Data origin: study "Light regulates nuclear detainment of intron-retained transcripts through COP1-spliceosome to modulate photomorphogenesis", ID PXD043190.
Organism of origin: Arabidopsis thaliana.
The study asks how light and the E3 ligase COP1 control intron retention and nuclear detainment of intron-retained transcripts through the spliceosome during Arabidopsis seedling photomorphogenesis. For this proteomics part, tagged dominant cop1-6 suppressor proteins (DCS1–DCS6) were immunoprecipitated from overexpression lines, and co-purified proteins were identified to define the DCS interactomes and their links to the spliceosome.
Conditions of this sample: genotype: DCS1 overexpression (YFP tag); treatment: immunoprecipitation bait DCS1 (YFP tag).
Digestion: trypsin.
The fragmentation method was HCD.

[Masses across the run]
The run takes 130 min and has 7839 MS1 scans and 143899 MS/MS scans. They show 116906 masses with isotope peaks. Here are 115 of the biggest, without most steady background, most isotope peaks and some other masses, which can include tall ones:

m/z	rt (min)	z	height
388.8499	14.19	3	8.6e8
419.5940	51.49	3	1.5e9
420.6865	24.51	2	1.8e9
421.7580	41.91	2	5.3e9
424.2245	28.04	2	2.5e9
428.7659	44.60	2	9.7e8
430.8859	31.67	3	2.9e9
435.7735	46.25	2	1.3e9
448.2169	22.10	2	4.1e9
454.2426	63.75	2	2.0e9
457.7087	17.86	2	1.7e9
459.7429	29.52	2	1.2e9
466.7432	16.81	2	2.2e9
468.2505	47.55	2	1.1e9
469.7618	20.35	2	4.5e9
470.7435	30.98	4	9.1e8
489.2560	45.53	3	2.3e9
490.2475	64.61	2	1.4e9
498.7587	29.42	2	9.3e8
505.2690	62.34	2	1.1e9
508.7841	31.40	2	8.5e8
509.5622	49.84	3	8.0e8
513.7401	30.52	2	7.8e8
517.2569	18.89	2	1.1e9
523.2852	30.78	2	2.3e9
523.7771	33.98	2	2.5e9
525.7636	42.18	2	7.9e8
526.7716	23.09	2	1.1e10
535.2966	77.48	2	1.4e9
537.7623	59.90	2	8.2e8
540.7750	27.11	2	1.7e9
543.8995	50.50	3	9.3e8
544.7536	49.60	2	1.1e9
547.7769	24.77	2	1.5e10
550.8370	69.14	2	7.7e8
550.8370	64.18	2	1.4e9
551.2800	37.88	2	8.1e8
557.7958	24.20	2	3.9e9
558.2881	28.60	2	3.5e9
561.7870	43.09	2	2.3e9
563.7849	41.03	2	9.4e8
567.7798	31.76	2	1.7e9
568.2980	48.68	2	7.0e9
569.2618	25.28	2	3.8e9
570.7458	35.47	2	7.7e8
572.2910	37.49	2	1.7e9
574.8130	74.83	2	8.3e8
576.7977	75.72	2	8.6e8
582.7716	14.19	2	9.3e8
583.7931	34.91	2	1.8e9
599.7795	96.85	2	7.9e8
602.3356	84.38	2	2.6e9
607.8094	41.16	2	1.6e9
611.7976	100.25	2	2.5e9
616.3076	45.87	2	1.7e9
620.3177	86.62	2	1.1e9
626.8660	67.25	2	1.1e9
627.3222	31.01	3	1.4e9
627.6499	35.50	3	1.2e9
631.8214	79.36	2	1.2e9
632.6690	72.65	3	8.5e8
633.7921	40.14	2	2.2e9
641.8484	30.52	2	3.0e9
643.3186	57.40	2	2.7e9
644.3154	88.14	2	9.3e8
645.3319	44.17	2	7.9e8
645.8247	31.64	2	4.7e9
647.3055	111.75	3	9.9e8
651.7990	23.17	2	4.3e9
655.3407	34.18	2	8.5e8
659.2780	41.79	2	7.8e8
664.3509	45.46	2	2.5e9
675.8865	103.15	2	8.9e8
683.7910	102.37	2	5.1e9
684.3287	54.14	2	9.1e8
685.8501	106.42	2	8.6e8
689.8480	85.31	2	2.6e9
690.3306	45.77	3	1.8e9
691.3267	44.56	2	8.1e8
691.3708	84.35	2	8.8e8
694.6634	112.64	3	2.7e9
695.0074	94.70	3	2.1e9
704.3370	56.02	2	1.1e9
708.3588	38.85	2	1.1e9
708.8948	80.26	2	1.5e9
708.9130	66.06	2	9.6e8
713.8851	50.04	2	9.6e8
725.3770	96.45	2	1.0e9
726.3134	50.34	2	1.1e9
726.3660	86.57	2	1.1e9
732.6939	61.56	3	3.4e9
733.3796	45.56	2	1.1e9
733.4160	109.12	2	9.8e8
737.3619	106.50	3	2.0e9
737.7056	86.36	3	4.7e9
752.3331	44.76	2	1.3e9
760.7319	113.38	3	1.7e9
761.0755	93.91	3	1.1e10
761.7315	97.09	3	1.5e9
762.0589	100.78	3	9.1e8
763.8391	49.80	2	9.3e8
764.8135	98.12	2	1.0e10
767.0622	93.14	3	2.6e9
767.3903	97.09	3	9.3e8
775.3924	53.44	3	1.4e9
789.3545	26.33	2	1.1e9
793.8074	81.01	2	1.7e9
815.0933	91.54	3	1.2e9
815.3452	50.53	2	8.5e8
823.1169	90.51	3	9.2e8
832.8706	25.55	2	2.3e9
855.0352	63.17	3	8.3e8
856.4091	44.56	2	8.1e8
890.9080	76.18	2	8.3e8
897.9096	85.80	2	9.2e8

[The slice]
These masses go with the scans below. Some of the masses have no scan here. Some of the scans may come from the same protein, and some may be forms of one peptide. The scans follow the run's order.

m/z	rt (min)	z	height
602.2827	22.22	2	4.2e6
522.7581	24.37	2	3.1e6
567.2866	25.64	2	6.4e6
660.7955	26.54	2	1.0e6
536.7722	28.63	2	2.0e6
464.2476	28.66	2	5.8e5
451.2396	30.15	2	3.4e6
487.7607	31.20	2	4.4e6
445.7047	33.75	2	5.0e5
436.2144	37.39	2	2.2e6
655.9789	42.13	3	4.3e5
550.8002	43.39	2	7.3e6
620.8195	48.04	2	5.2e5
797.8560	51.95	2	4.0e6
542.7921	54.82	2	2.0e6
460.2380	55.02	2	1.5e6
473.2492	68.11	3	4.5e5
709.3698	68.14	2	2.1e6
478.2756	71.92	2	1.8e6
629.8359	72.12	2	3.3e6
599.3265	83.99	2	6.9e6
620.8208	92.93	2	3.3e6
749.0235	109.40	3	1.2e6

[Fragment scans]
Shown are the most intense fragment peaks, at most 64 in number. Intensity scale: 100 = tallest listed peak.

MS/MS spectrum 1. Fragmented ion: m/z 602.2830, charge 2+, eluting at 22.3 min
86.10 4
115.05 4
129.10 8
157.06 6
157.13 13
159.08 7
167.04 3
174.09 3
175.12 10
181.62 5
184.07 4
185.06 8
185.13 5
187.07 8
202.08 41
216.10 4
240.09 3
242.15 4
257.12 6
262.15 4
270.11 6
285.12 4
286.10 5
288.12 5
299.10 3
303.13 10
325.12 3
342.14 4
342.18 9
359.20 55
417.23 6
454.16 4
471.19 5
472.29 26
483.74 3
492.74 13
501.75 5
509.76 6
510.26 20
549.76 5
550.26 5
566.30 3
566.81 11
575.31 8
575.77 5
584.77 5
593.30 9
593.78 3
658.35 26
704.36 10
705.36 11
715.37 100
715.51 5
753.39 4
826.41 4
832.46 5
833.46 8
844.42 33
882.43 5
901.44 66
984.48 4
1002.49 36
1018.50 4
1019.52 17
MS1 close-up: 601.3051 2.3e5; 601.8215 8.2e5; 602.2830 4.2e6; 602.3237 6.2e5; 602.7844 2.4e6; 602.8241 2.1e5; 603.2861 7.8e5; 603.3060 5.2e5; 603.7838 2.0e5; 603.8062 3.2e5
Peak labels: {"86.10": "imm L/I", "115.05": "int. GG", "159.08": "int. TG", "174.09": "a2+", "175.12": "y1+", "184.07": "b2-H2O+", "185.06": "b2-NH3+", "187.07": "int. GE", "202.08": "b2+", "216.10": "int. NT", "262.15": "y2+", "270.11": "int. TGE-H2O", "285.12": "b3-H2O+", "286.10": "b3-NH3+", "288.12": "int. TGE", "303.13": "b3+", "342.14": "b4-H2O+", "342.18": "y3-NH3+", "359.20": "y3+", "471.19": "b5-H2O+", "472.29": "y4+", "492.74": "y10-H2O++", "501.75": "y10++", "549.76": "y11-H2O++", "550.26": "y11-NH3++", "593.78": "p-NH3++", "658.35": "y6+", "715.37": "y7+", "826.41": "y8-H2O+", "844.42": "y8+", "901.44": "y9+", "984.48": "y10-H2O+", "1002.49": "y10+"}
Peptide: SNTGEGGELPSR
Reliability: 0.99

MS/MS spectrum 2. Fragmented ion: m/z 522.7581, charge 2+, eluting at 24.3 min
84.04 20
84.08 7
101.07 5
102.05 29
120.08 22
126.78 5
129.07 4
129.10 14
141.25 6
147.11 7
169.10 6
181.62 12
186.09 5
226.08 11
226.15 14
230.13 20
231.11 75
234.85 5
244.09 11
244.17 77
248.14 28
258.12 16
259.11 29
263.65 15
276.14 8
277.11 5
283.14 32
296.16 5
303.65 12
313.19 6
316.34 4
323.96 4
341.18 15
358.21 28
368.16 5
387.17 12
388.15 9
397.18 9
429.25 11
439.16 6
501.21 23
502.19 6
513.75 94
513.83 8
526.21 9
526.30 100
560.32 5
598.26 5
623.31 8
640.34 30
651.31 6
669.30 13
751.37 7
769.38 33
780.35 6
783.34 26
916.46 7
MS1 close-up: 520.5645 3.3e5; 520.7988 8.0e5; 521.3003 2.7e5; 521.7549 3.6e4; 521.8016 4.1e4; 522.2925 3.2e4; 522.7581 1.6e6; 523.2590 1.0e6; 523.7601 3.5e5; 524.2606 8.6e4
Peak labels: {"84.04": "imm E-H2O", "84.08": "imm K-NH3", "101.07": "a1+", "102.05": "imm E", "120.08": "imm F", "129.10": "y1-H2O+", "147.11": "y1+", "169.10": "int. PA", "226.08": "int. EN-H2O", "226.15": "y2-H2O+", "244.09": "int. EN", "244.17": "y2+", "248.14": "a2+", "258.12": "b2-H2O+", "259.11": "b2-NH3+", "263.65": "y5++", "276.14": "b2+", "283.14": "int. NPA", "341.18": "y3-NH3+", "358.21": "y3+", "387.17": "b3-H2O+", "388.15": "b3-NH3+", "397.18": "int. NPAN", "429.25": "y4+", "501.21": "b4-H2O+", "502.19": "b4-NH3+", "513.75": "p-H2O++", "526.30": "y5+", "598.26": "b5-H2O+", "623.31": "y6-NH3+", "640.34": "y6+", "669.30": "b6-H2O+", "751.37": "y7-H2O+", "769.38": "y7+", "783.34": "b7-H2O+", "916.46": "y8+"}
Peptide: QFENPANPK
Reliability: 0.99

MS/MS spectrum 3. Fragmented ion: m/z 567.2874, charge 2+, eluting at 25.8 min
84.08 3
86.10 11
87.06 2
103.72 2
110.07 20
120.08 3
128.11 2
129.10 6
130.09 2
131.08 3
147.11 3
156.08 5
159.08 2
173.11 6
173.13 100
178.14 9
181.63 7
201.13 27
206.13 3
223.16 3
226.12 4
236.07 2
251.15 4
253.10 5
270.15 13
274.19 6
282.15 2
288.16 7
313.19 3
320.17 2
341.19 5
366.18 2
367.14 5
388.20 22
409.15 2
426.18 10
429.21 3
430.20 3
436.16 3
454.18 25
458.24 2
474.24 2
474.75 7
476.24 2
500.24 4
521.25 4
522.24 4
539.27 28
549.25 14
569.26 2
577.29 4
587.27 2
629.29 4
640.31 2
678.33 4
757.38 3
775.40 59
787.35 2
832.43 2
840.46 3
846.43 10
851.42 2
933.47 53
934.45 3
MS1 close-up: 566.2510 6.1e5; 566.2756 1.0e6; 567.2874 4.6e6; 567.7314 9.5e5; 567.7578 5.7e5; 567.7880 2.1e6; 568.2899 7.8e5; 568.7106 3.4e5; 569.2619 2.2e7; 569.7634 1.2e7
Peak labels: {"84.08": "imm K-NH3", "86.10": "imm L/I", "129.10": "y1-H2O+", "130.09": "y1-NH3+", "131.08": "int. SA-CO", "147.11": "y1+", "159.08": "int. SA", "173.13": "a2+", "201.13": "b2+", "270.15": "b3-H2O+", "288.16": "b3+", "341.19": "b4-H2O+", "388.20": "y7++", "429.21": "int. PTTE", "458.24": "y4-H2O+", "476.24": "y4+", "500.24": "int. PTTEA", "577.29": "y5+", "629.29": "int. PTTEAE", "678.33": "y6+", "757.38": "y7-H2O+", "775.40": "y7+", "846.43": "y8+", "933.47": "y9+"}
Peptide: SISAPTTEAEK
Reliability: 0.99

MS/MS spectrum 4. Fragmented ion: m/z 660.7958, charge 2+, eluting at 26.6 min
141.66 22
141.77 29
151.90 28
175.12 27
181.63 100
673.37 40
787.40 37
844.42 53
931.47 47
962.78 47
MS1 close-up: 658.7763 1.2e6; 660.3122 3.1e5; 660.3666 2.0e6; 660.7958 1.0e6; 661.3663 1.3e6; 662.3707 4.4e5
Peak labels: {"673.37": "y7+", "787.40": "y8+", "844.42": "y9+", "931.47": "y10+"}
Peptide: EEMSGNGVAAEAR
Reliability: 0.90

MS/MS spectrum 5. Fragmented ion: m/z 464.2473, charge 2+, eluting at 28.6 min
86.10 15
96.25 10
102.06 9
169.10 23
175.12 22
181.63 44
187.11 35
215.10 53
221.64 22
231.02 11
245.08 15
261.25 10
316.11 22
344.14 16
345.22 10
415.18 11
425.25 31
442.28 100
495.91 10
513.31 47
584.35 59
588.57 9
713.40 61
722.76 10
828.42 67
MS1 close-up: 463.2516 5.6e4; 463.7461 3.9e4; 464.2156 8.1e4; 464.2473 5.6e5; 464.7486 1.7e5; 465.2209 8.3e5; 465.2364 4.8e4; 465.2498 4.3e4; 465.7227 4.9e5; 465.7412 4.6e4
Peak labels: {"86.10": "imm L/I", "102.06": "imm E", "169.10": "int. AP", "175.12": "y1+", "187.11": "a2+", "215.10": "b2+", "221.64": "y4++", "245.08": "int. DE", "316.11": "int. DEA", "344.14": "b3+", "345.22": "y3+", "415.18": "b4+", "425.25": "y4-NH3+", "442.28": "y4+", "513.31": "y5+", "584.35": "y6+", "713.40": "y7+", "828.42": "y8+"}
Peptide: VDEAAPGLR
Reliability: 0.99

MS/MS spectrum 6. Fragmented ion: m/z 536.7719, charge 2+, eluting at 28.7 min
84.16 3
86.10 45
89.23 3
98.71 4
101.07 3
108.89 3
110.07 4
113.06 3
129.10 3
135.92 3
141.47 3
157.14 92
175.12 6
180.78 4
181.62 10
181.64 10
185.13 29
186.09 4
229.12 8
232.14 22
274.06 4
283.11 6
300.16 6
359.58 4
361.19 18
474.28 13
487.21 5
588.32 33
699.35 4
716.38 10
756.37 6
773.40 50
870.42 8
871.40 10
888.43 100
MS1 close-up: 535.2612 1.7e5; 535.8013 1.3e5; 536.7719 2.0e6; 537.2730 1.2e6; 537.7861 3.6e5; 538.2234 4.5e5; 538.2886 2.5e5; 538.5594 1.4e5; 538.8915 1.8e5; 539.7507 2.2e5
Peak labels: {"86.10": "imm L/I", "101.07": "imm Q", "157.14": "a2+", "175.12": "y1+", "185.13": "b2+", "186.09": "int. GQ", "229.12": "int. LD", "232.14": "y2+", "300.16": "b3+", "361.19": "y3+", "474.28": "y4+", "588.32": "y5+", "699.35": "y6-NH3+", "716.38": "y6+", "756.37": "y7-NH3+", "773.40": "y7+", "870.42": "y8-H2O+", "871.40": "y8-NH3+", "888.43": "y8+"}
Peptide: ALDGQNLEGR
Reliability: 0.99

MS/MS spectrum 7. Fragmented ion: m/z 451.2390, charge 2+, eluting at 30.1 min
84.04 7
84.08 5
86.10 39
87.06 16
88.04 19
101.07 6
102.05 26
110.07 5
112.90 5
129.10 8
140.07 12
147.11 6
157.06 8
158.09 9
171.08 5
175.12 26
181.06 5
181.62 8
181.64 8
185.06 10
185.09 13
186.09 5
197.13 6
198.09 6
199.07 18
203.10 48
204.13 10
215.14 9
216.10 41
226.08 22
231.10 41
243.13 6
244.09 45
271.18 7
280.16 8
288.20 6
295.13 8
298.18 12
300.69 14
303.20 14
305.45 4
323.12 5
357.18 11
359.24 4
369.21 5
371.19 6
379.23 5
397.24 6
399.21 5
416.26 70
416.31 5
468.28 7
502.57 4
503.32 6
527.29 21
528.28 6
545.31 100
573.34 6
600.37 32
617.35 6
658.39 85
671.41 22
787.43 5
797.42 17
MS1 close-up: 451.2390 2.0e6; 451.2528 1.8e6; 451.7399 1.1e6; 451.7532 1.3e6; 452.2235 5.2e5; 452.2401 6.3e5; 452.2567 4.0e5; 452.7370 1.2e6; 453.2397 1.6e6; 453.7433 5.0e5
Peak labels: {"84.04": "imm E-H2O", "86.10": "imm L/I", "87.06": "a1+", "102.05": "imm E", "158.09": "y1-NH3+", "175.12": "y1+", "215.14": "int. EI-CO", "216.10": "a2+", "226.08": "b2-H2O+", "243.13": "int. EI", "244.09": "b2+", "271.18": "y2-NH3+", "288.20": "y2+", "357.18": "b3+", "359.24": "y3+", "371.19": "int. IEGA", "416.26": "y4+", "527.29": "y5-H2O+", "528.28": "y5-NH3+", "545.31": "y5+", "658.39": "y6+", "787.43": "y7+"}
Peptide: NEIEGAIR
Reliability: 0.99
Likely interfering peptide: TEAPSLVGK/2 at m/z 451.25, with y1+ 147.11, y2+ 204.13, b2+ 231.10, y3+ 303.20, y5+ 503.32, y6+ 600.37, y7+ 671.41

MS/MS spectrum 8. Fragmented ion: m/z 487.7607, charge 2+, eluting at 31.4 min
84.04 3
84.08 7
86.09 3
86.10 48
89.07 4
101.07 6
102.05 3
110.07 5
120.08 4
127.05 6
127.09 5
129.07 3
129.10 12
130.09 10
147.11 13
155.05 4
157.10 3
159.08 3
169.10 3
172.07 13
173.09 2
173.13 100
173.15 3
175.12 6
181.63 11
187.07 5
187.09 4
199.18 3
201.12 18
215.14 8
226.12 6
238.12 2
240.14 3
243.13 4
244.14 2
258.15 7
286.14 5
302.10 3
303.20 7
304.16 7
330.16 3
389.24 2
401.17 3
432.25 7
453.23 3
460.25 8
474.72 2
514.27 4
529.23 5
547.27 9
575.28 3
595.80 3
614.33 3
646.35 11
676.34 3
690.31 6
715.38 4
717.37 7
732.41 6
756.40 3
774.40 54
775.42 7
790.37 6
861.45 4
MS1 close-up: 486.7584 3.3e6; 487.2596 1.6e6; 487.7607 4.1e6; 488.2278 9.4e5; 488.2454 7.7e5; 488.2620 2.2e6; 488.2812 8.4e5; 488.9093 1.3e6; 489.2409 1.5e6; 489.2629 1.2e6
Peak labels: {"84.04": "imm E-H2O", "84.08": "imm K-NH3", "86.10": "imm L/I", "101.07": "int. GA-CO", "102.05": "imm E", "129.07": "int. GA", "129.10": "y1-H2O+", "130.09": "y1-NH3+", "147.11": "y1+", "157.10": "int. GV", "159.08": "int. EG-CO", "173.13": "a2+", "187.07": "int. EG", "201.12": "b2+", "240.14": "b3-H2O+", "258.15": "b3+", "286.14": "int. AVD", "302.10": "int. DEG", "303.20": "y3+", "432.25": "y4+", "547.27": "y5+", "646.35": "y6+", "717.37": "y7+", "756.40": "y8-H2O+", "774.40": "y8+"}
Peptide: SLGAVDEGVK
Reliability: 0.99

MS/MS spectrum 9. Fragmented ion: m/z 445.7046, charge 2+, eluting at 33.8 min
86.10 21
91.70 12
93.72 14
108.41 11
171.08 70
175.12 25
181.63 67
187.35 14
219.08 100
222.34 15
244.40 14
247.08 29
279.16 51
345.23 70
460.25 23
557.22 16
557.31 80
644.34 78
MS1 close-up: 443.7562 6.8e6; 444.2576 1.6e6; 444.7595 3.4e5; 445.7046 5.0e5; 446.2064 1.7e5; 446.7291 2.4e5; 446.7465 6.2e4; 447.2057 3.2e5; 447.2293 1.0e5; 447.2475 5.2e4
Peak labels: {"86.10": "imm L/I", "175.12": "y1+", "219.08": "a2+", "247.08": "b2+", "279.16": "y5++", "345.23": "y3+", "460.25": "y4+", "557.31": "y5+", "644.34": "y6+"}
Peptide: DMSPDGLR
Reliability: 0.99

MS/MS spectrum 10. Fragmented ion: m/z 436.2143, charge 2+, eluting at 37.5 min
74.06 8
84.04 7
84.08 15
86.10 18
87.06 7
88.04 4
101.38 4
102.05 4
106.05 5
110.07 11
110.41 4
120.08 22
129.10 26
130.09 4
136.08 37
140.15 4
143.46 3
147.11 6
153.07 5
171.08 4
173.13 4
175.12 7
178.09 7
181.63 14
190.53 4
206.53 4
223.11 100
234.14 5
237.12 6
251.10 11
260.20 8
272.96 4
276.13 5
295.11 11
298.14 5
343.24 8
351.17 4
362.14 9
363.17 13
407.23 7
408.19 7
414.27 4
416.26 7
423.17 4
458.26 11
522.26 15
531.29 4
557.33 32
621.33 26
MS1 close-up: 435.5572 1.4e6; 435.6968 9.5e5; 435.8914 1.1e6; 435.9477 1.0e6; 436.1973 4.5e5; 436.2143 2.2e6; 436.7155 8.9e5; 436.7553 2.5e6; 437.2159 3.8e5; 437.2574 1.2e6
Peak labels: {"84.08": "imm K-NH3", "86.10": "imm L/I", "88.04": "imm D", "129.10": "y1-H2O+", "130.09": "y1-NH3+", "136.08": "imm Y", "147.11": "y1+", "223.11": "a2+", "251.10": "b2+", "260.20": "y2+", "343.24": "y3-CH4SO+", "362.14": "int. VDM(ox)", "407.23": "y3+", "458.26": "y4-CH4SO+", "522.26": "y4+", "557.33": "y5-CH4SO+", "621.33": "y5+"}
Peptide: SYVDM(ox)LK
Reliability: 0.99

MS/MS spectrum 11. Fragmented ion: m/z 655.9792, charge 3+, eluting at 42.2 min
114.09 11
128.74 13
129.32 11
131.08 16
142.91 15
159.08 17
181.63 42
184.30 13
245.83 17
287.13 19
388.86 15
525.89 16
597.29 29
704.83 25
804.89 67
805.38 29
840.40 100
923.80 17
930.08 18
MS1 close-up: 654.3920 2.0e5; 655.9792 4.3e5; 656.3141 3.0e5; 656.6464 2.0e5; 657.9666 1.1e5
Peak labels: {"131.08": "a2+", "159.08": "b2+", "287.13": "b3+", "704.83": "y13++", "804.89": "y15++", "840.40": "y16++"}
Peptide: SAQASITRPSDSDSFSGPR
Reliability: 0.60

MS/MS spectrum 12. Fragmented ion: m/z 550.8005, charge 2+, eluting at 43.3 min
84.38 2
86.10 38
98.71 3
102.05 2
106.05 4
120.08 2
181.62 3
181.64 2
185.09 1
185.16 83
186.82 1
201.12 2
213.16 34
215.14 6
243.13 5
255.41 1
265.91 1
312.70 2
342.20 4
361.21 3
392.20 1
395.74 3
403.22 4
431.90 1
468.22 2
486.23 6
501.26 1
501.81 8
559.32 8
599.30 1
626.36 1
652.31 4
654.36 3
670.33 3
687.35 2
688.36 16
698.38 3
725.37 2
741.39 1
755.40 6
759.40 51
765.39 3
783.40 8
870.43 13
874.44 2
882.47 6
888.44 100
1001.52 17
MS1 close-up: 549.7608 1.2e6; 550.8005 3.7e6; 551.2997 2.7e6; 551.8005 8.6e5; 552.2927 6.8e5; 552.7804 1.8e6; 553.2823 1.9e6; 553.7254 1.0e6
Peak labels: {"86.10": "imm L/I", "102.05": "imm E", "106.05": "y1+", "185.09": "int. PS", "185.16": "a2+", "201.12": "y2-H2O+", "213.16": "b2+", "215.14": "int. LE-CO", "243.13": "int. LE", "342.20": "b3+", "403.22": "y4+", "486.23": "int. EAER", "501.26": "y9++", "559.32": "y5+", "688.36": "y6+", "698.38": "b6+", "741.39": "y7-H2O+", "759.40": "y7+", "870.43": "y8-H2O+", "882.47": "b8+", "888.44": "y8+", "1001.52": "y9+"}
Peptide: VLEAERPSIS
Reliability: 0.99

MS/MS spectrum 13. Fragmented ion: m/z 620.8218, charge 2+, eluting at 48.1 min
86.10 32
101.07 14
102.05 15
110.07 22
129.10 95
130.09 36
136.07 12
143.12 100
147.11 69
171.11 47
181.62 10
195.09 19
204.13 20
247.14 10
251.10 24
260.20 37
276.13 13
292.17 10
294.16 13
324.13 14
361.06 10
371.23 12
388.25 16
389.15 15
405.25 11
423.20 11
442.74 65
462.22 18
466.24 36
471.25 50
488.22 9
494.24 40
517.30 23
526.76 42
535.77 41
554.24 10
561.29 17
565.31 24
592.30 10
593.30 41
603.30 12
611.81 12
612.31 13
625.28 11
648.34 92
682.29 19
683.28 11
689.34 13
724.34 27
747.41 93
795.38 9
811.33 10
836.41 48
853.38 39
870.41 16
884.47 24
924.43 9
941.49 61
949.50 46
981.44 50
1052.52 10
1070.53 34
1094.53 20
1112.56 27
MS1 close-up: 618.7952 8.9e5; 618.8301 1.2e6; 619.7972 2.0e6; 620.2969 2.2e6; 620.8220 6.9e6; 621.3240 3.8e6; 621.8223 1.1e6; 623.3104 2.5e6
Peak labels: {"86.10": "imm L/I", "101.07": "imm Q", "102.05": "imm E", "110.07": "imm H", "129.10": "y1-H2O+", "130.09": "y1-NH3+", "143.12": "a2+", "147.11": "y1+", "171.11": "b2+", "195.09": "int. GH", "260.20": "y2+", "294.16": "int. GHV", "324.13": "int. EGH", "371.23": "y3-NH3+", "388.25": "y3+", "389.15": "int. MEQ", "423.20": "int. EGHV", "442.74": "y7++", "466.24": "a5+", "471.25": "y8++", "488.22": "int. VMEQ", "494.24": "b5+", "517.30": "y4+", "526.76": "y9-H2O++", "535.77": "y9++", "565.31": "a6+", "592.30": "y10++", "593.30": "b6+", "611.81": "p-H2O++", "612.31": "p-NH3++", "648.34": "y5+", "724.34": "b7+", "747.41": "y6+", "853.38": "b8+", "884.47": "y7+", "941.49": "y8+", "981.44": "b9+", "1052.52": "y9-H2O+", "1070.53": "y9+", "1094.53": "b10+"}
Peptide: GLEGHVMEQLK
Reliability: 0.99

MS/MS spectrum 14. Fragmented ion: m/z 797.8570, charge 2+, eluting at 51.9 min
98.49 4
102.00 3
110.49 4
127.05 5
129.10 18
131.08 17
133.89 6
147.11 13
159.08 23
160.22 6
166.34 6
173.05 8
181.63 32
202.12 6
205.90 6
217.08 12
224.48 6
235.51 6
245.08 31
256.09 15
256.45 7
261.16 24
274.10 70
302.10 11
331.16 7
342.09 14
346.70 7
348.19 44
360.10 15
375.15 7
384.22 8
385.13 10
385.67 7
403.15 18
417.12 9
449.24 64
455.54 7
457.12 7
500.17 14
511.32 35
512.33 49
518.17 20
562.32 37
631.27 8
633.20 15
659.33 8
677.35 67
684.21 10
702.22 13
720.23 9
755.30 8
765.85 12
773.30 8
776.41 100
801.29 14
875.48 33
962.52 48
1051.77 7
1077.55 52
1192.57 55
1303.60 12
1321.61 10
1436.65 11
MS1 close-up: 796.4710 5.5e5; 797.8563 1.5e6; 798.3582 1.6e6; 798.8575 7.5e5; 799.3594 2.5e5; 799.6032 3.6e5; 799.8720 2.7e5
Peak labels: {"129.10": "y1-H2O+", "131.08": "a2+", "147.11": "y1+", "159.08": "b2+", "173.05": "int. GD", "217.08": "int. DE-CO", "245.08": "int. DE", "256.09": "b3-H2O+", "261.16": "y2+", "274.10": "b3+", "302.10": "int. GDE", "331.16": "y3-NH3+", "342.09": "int. DED-H2O", "348.19": "y3+", "360.10": "int. DED", "385.13": "b4-H2O+", "403.15": "b4+", "449.24": "y4+", "500.17": "b5-H2O+", "518.17": "b5+", "562.32": "y5+", "633.20": "b6+", "659.33": "y6-H2O+", "677.35": "y6+", "702.22": "b7-H2O+", "720.23": "b7+", "776.41": "y7+", "801.29": "b8-H2O+", "875.48": "y8+", "962.52": "y9+", "1077.55": "y10+", "1192.57": "y11+", "1303.60": "y12-H2O+", "1321.61": "y12+", "1436.65": "y13+"}
Peptide: TGDEDDSVVDLTSNK
Reliability: 0.99

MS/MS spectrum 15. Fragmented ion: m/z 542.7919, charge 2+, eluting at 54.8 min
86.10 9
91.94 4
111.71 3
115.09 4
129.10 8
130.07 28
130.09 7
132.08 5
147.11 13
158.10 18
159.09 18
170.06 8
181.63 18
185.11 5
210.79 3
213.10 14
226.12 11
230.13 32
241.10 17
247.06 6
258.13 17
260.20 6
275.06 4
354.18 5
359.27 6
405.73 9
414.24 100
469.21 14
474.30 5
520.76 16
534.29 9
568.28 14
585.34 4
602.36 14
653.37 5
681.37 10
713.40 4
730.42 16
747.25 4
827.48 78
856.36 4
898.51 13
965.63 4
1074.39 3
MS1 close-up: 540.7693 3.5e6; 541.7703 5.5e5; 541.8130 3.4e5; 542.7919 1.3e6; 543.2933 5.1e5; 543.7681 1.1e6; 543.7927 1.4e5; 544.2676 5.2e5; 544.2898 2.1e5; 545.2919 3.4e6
Peak labels: {"86.10": "imm L/I", "129.10": "y1-H2O+", "130.09": "y1-NH3+", "147.11": "y1+", "159.09": "imm W", "226.12": "int. PQ", "230.13": "a2+", "258.13": "b2+", "260.20": "y2+", "359.27": "y3+", "405.73": "y7-NH3++", "414.24": "y7++", "469.21": "int. PQQD", "474.30": "y4+", "534.29": "p-NH3++", "568.28": "int. PQQDV", "585.34": "y5-NH3+", "602.36": "y5+", "681.37": "int. PQQDVL", "713.40": "y6-NH3+", "730.42": "y6+", "827.48": "y7+", "898.51": "y8+"}
Peptide: WAPQQDVLK
Reliability: 0.99

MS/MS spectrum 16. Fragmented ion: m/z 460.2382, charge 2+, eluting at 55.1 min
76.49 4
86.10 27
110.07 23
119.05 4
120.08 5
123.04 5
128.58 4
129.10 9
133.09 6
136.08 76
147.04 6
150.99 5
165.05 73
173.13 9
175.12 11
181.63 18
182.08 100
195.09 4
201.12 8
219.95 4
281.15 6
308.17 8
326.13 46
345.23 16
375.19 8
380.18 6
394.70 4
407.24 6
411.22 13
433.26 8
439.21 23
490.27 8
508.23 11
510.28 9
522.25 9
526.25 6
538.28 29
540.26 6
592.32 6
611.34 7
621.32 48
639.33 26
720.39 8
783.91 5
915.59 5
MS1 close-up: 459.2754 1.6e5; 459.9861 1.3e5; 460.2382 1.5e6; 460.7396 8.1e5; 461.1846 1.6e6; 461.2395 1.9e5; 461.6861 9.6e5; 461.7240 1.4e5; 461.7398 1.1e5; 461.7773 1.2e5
Peak labels: {"86.10": "imm L/I", "110.07": "imm H", "136.08": "imm Y", "173.13": "int. VT-CO", "182.08": "y1+", "195.09": "int. GH", "201.12": "int. VT", "281.15": "y2+", "308.17": "int. GHL", "326.13": "b3+", "411.22": "a4+", "439.21": "b4+", "538.28": "b5+", "611.34": "a6+", "621.32": "b6-H2O+", "639.33": "b6+", "720.39": "b7-H2O+"}
Peptide: MGHLVTVY
Reliability: 0.99

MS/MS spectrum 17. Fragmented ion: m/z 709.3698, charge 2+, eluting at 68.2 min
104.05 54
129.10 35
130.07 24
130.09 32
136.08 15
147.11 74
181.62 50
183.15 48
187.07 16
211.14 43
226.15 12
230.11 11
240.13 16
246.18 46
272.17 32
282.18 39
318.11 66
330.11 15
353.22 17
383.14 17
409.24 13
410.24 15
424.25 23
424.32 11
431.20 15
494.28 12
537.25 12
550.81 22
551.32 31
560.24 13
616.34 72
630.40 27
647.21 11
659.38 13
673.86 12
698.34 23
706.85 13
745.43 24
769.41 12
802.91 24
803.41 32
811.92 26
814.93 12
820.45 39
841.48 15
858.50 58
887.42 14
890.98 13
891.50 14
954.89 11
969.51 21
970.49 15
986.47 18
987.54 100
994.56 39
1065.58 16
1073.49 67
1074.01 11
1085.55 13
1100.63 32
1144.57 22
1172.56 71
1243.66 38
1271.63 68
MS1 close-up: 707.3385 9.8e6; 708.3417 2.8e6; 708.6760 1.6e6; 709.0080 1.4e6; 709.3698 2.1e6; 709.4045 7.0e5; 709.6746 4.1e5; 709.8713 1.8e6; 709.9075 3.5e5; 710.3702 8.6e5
Peak labels: {"104.05": "imm M", "129.10": "y1-H2O+", "130.09": "y1-NH3+", "147.11": "y1+", "187.07": "b2+", "246.18": "y2+", "318.11": "b3+", "431.20": "b4+", "494.28": "y8++", "537.25": "b9++", "550.81": "y9++", "560.24": "b5+", "616.34": "y10++", "630.40": "y5+", "673.86": "y11++", "745.43": "y6+", "841.48": "y7-NH3+", "858.50": "y7+", "987.54": "y8+", "1073.49": "b9+", "1100.63": "y9+", "1144.57": "a10+", "1172.56": "b10+", "1271.63": "b11+"}
Peptide: ADMLELDREVVK
Reliability: 0.99

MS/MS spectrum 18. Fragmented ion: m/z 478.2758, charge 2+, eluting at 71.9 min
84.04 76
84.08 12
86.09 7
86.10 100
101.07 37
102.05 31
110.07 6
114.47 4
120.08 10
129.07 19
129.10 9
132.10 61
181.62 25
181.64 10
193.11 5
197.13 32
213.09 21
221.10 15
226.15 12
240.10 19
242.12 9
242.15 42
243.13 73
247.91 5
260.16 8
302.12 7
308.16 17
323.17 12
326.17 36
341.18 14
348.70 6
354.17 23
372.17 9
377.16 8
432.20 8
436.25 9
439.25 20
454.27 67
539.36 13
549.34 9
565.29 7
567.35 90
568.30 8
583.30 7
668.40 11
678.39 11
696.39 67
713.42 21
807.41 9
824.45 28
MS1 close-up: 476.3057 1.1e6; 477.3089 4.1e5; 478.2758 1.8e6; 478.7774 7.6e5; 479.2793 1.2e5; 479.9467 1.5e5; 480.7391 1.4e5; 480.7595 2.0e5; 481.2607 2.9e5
Peak labels: {"84.04": "imm E-H2O", "84.08": "imm K-NH3", "86.10": "imm L/I", "101.07": "imm Q", "102.05": "imm E", "132.10": "y1+", "213.09": "int. PD", "226.15": "b2+", "242.15": "y2-H2O+", "243.13": "y2-NH3+", "260.16": "y2+", "323.17": "b3-H2O+", "326.17": "int. PDI", "341.18": "b3+", "348.70": "b6++", "372.17": "y3-NH3+", "436.25": "b4-H2O+", "439.25": "int. PDIL", "454.27": "b4+", "539.36": "a5+", "549.34": "b5-H2O+", "567.35": "b5+", "568.30": "int. PDILE", "668.40": "a6+", "678.39": "b6-H2O+", "696.39": "b6+", "824.45": "b7+"}
Peptide: KPDILEQL
Reliability: 0.99

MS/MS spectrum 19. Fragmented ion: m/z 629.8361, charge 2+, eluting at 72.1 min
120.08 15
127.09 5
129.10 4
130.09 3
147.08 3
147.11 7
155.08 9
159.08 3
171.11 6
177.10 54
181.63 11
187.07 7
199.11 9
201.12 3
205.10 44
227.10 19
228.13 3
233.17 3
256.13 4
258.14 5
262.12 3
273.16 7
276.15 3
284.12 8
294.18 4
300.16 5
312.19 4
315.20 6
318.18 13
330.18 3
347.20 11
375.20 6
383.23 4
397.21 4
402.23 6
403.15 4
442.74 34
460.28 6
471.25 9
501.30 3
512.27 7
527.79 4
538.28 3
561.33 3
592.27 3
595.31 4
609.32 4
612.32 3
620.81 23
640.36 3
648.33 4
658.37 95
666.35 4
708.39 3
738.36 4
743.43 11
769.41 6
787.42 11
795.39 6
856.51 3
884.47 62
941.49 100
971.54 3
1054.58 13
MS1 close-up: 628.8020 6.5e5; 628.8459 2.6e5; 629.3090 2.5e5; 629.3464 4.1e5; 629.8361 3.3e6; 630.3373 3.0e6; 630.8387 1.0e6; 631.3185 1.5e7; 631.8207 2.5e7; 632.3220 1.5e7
Peak labels: {"120.08": "imm F", "127.09": "int. GP-CO", "129.10": "y1-H2O+", "130.09": "y1-NH3+", "147.11": "y1+", "155.08": "int. GP", "171.11": "int. LG", "177.10": "a2+", "199.11": "int. PT", "205.10": "b2+", "227.10": "int. PE", "258.14": "y2-H2O+", "276.15": "y2+", "284.12": "int. GPE", "294.18": "int. PTL-H2O", "312.19": "int. PTL", "318.18": "b3+", "347.20": "y3+", "375.20": "b4+", "383.23": "int. PTLA", "397.21": "int. LGPE", "442.74": "y8++", "460.28": "y4+", "471.25": "y9++", "512.27": "int. PTLAE", "527.79": "y10++", "538.28": "int. PEPTL", "561.33": "y5+", "609.32": "int. PEPTLA", "640.36": "y6-H2O+", "658.37": "y6+", "769.41": "y7-H2O+", "787.42": "y7+", "884.47": "y8+", "941.49": "y9+", "1054.58": "y10+"}
Peptide: GFLGPEPTLAEK
Reliability: 0.99

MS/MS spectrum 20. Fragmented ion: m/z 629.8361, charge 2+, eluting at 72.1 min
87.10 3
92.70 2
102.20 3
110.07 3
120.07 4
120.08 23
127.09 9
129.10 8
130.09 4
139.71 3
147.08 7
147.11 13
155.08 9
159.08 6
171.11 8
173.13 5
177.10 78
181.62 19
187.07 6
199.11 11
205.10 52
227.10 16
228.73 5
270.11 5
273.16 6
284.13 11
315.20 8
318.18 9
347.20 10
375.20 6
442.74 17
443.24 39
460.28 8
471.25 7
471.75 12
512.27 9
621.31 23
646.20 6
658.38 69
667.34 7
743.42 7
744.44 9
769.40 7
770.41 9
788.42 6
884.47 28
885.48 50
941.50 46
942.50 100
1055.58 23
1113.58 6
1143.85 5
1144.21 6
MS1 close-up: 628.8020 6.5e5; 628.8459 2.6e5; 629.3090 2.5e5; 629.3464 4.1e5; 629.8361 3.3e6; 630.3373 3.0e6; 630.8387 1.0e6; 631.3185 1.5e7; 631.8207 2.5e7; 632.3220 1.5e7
The same precursor as scan 19 and at about the same time. Shared peaks include scan 19's y1+, y3+, y4+, y6+, y8+, y8++, y9+ and y9++.
Peak labels: {"120.08": "imm F", "127.09": "int. GP-CO", "129.10": "y1-H2O+", "130.09": "y1-NH3+", "147.11": "y1+", "155.08": "int. GP", "171.11": "int. LG", "177.10": "a2+", "199.11": "int. PT", "205.10": "b2+", "227.10": "int. PE", "284.13": "int. GPE", "318.18": "b3+", "347.20": "y3+", "375.20": "b4+", "442.74": "y8++", "460.28": "y4+", "471.25": "y9++", "512.27": "int. PTLAE", "658.38": "y6+", "884.47": "y8+", "941.50": "y9+"}
Peptide: GFLGPEPTLAEK
Reliability: 0.99

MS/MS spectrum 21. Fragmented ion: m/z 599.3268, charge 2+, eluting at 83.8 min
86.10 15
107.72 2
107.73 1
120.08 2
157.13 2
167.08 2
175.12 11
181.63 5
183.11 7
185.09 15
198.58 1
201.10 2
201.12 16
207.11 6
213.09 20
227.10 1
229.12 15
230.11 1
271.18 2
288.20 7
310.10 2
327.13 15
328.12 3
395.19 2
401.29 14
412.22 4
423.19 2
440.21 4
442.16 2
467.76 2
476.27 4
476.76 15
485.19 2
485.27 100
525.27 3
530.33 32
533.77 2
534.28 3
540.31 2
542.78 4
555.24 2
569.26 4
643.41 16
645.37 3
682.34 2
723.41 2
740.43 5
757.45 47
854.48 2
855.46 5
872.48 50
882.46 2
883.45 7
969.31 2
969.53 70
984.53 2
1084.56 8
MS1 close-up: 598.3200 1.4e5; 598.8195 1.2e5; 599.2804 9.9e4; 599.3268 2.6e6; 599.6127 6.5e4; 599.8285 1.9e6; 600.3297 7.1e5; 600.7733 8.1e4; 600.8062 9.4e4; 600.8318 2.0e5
Peak labels: {"86.10": "imm L/I", "175.12": "y1+", "185.09": "int. DP-CO", "201.12": "a2+", "213.09": "int. DP", "229.12": "b2+", "271.18": "y2-NH3+", "288.20": "y2+", "327.13": "int. PDN", "328.12": "int. DPD", "401.29": "y3+", "423.19": "b4-H2O+", "440.21": "int. PDNL", "442.16": "int. DPDN", "476.27": "y8-H2O++", "476.76": "y8-NH3++", "485.27": "y8++", "530.33": "y4+", "533.77": "y9-H2O++", "542.78": "y9++", "555.24": "b5+", "569.26": "int. PDNLE", "643.41": "y5+", "682.34": "int. PDNLEI", "740.43": "y6-NH3+", "757.45": "y6+", "855.46": "y7-NH3+", "872.48": "y7+", "969.53": "y8+", "1084.56": "y9+"}
Peptide: IDPDNLEILR
Reliability: 0.99

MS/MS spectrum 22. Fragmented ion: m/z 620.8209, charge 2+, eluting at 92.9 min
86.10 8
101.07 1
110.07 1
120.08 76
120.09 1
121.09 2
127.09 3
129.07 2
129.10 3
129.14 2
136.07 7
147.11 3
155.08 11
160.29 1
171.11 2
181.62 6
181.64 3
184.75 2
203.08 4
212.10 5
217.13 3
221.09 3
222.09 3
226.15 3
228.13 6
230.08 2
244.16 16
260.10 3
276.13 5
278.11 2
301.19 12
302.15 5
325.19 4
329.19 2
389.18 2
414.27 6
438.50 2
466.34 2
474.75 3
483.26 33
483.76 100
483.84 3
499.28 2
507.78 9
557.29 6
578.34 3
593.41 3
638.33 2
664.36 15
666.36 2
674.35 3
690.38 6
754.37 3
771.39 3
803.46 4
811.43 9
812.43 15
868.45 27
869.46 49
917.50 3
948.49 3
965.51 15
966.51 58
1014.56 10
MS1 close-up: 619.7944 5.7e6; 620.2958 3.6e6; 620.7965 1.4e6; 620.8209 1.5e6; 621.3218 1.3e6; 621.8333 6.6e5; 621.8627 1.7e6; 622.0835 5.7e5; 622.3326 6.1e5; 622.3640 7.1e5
Peak labels: {"86.10": "imm L/I", "101.07": "a2+", "120.08": "imm F", "129.07": "b2+", "129.10": "y1-H2O+", "136.07": "imm Y", "147.11": "y1+", "226.15": "y2-H2O+", "244.16": "y2+", "276.13": "b3+", "301.19": "y3+", "302.15": "int. GFP", "389.18": "int. PGFS", "414.27": "y4+", "483.26": "y9++", "664.36": "y6+", "811.43": "y7+", "868.45": "y8+", "948.49": "y9-NH3+", "965.51": "y9+"}
Peptide: AGFPGFSYLGPK
Reliability: 0.99

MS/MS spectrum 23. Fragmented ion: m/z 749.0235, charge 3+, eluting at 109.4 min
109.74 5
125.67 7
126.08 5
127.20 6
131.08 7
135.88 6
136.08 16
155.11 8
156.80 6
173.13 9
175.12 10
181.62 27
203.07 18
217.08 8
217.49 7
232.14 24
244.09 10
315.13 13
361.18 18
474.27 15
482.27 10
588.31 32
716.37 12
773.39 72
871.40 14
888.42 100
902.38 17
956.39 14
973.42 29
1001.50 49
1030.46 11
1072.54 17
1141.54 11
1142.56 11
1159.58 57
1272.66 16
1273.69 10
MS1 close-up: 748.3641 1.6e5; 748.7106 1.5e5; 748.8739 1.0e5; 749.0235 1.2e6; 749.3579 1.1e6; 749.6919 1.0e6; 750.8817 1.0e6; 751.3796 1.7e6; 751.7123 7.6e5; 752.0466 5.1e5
Relative to scan 6, the neutral mass is about 1172.52 Da heavier. The peaks in common include scan 6's y1+, y2+, y3+, y4+, y5+, y6+, y7+ and y8+.
Peak labels: {"175.12": "y1+", "203.07": "b2+", "232.14": "y2+", "244.09": "int. NE", "361.18": "y3+", "474.27": "y4+", "588.31": "y5+", "716.37": "y6+", "773.39": "y7+", "871.40": "y8-NH3+", "888.42": "y8+", "902.38": "b8+", "956.39": "b9-NH3+", "973.42": "b9+", "1001.50": "y9+", "1072.54": "y10+", "1142.56": "y11-NH3+", "1159.58": "y11+", "1272.66": "y12+"}
Peptide: SDVDELNEAISALDGQNLEGR
Reliability: 0.99

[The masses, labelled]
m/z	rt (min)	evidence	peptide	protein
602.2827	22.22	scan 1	SNTGEGGELPSR	GLT1
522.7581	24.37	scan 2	QFENPANPK	OASA1 (or a close relative)
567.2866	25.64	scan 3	SISAPTTEAEK	NAA15
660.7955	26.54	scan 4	EEMSGNGVAAEAR	GLT1
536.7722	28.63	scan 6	ALDGQNLEGR	CP31A (or a close relative)
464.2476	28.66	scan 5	VDEAAPGLR	VDAC1
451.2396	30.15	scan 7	NEIEGAIR	UGT76C5
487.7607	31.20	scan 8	SLGAVDEGVK	Selenoprotein O (A0A178U9F5)
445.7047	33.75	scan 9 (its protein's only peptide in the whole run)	DMSPDGLR	VPS36 (rests on one peptide)
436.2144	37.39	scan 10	SYVDM(ox)LK	NAA15
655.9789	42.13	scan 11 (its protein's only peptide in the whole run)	SAQASITRPSDSDSFSGPR (uncertain)	At3g52120, if the peptide is right (rests on one peptide)
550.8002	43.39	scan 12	VLEAERPSIS	NAA15
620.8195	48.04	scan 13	GLEGHVMEQLK	MLP328 (or a close relative)
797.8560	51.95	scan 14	TGDEDDSVVDLTSNK	Selenoprotein O (A0A178U9F5)
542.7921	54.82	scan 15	WAPQQDVLK	UGT76C5
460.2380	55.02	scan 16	MGHLVTVY	GLT1
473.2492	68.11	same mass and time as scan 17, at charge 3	ADMLELDREVVK	GLT1
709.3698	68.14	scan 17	ADMLELDREVVK	GLT1
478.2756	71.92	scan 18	KPDILEQL	NAA15
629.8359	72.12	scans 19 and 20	GFLGPEPTLAEK	GLT1
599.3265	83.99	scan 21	IDPDNLEILR	NAA15
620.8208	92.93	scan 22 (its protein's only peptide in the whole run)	AGFPGFSYLGPK	Cytochrome oxidase assembly protein (A0A1P8AZ61) (rests on one peptide)
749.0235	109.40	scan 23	SDVDELNEAISALDGQNLEGR	CP31A

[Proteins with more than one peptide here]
- Scans 1, 4, 16, 17, 19 and 20: 5 peptides of Glutamate synthase 1 [NADH], chloroplastic (GLT1, Q9LV03). These scans cover residues 1042-1053, 1327-1338, 1680-1692, 1867-1874 and 2116-2127 of its 2208 residues.
- Scans 3, 10, 12, 18 and 21: 5 peptides of N-terminal acetyltransferase A complex auxiliary subunit NAA15 (NAA15, Q8VZM1). These scans cover residues 106-115, 346-353, 542-548, 717-727 and 732-741 of its 897 residues.
- Scans 6 and 23: 2 peptides of 31 kDa ribonucleoprotein, chloroplastic (CP31A, Q04836). These scans cover residues 293-313 of its 329 residues. 1 of the peptides could also come from a close relative.
- Scans 7 and 15: 2 peptides of UDP-glycosyltransferase 76C5 (UGT76C5, Q9FI97). These scans cover residues 335-343 and 402-409 of its 455 residues.
- Scans 8 and 14: 2 peptides of Selenoprotein O (AXX17_At5g12450, A0A178U9F5). These scans cover residues 78-87 and 339-353 of its 633 residues.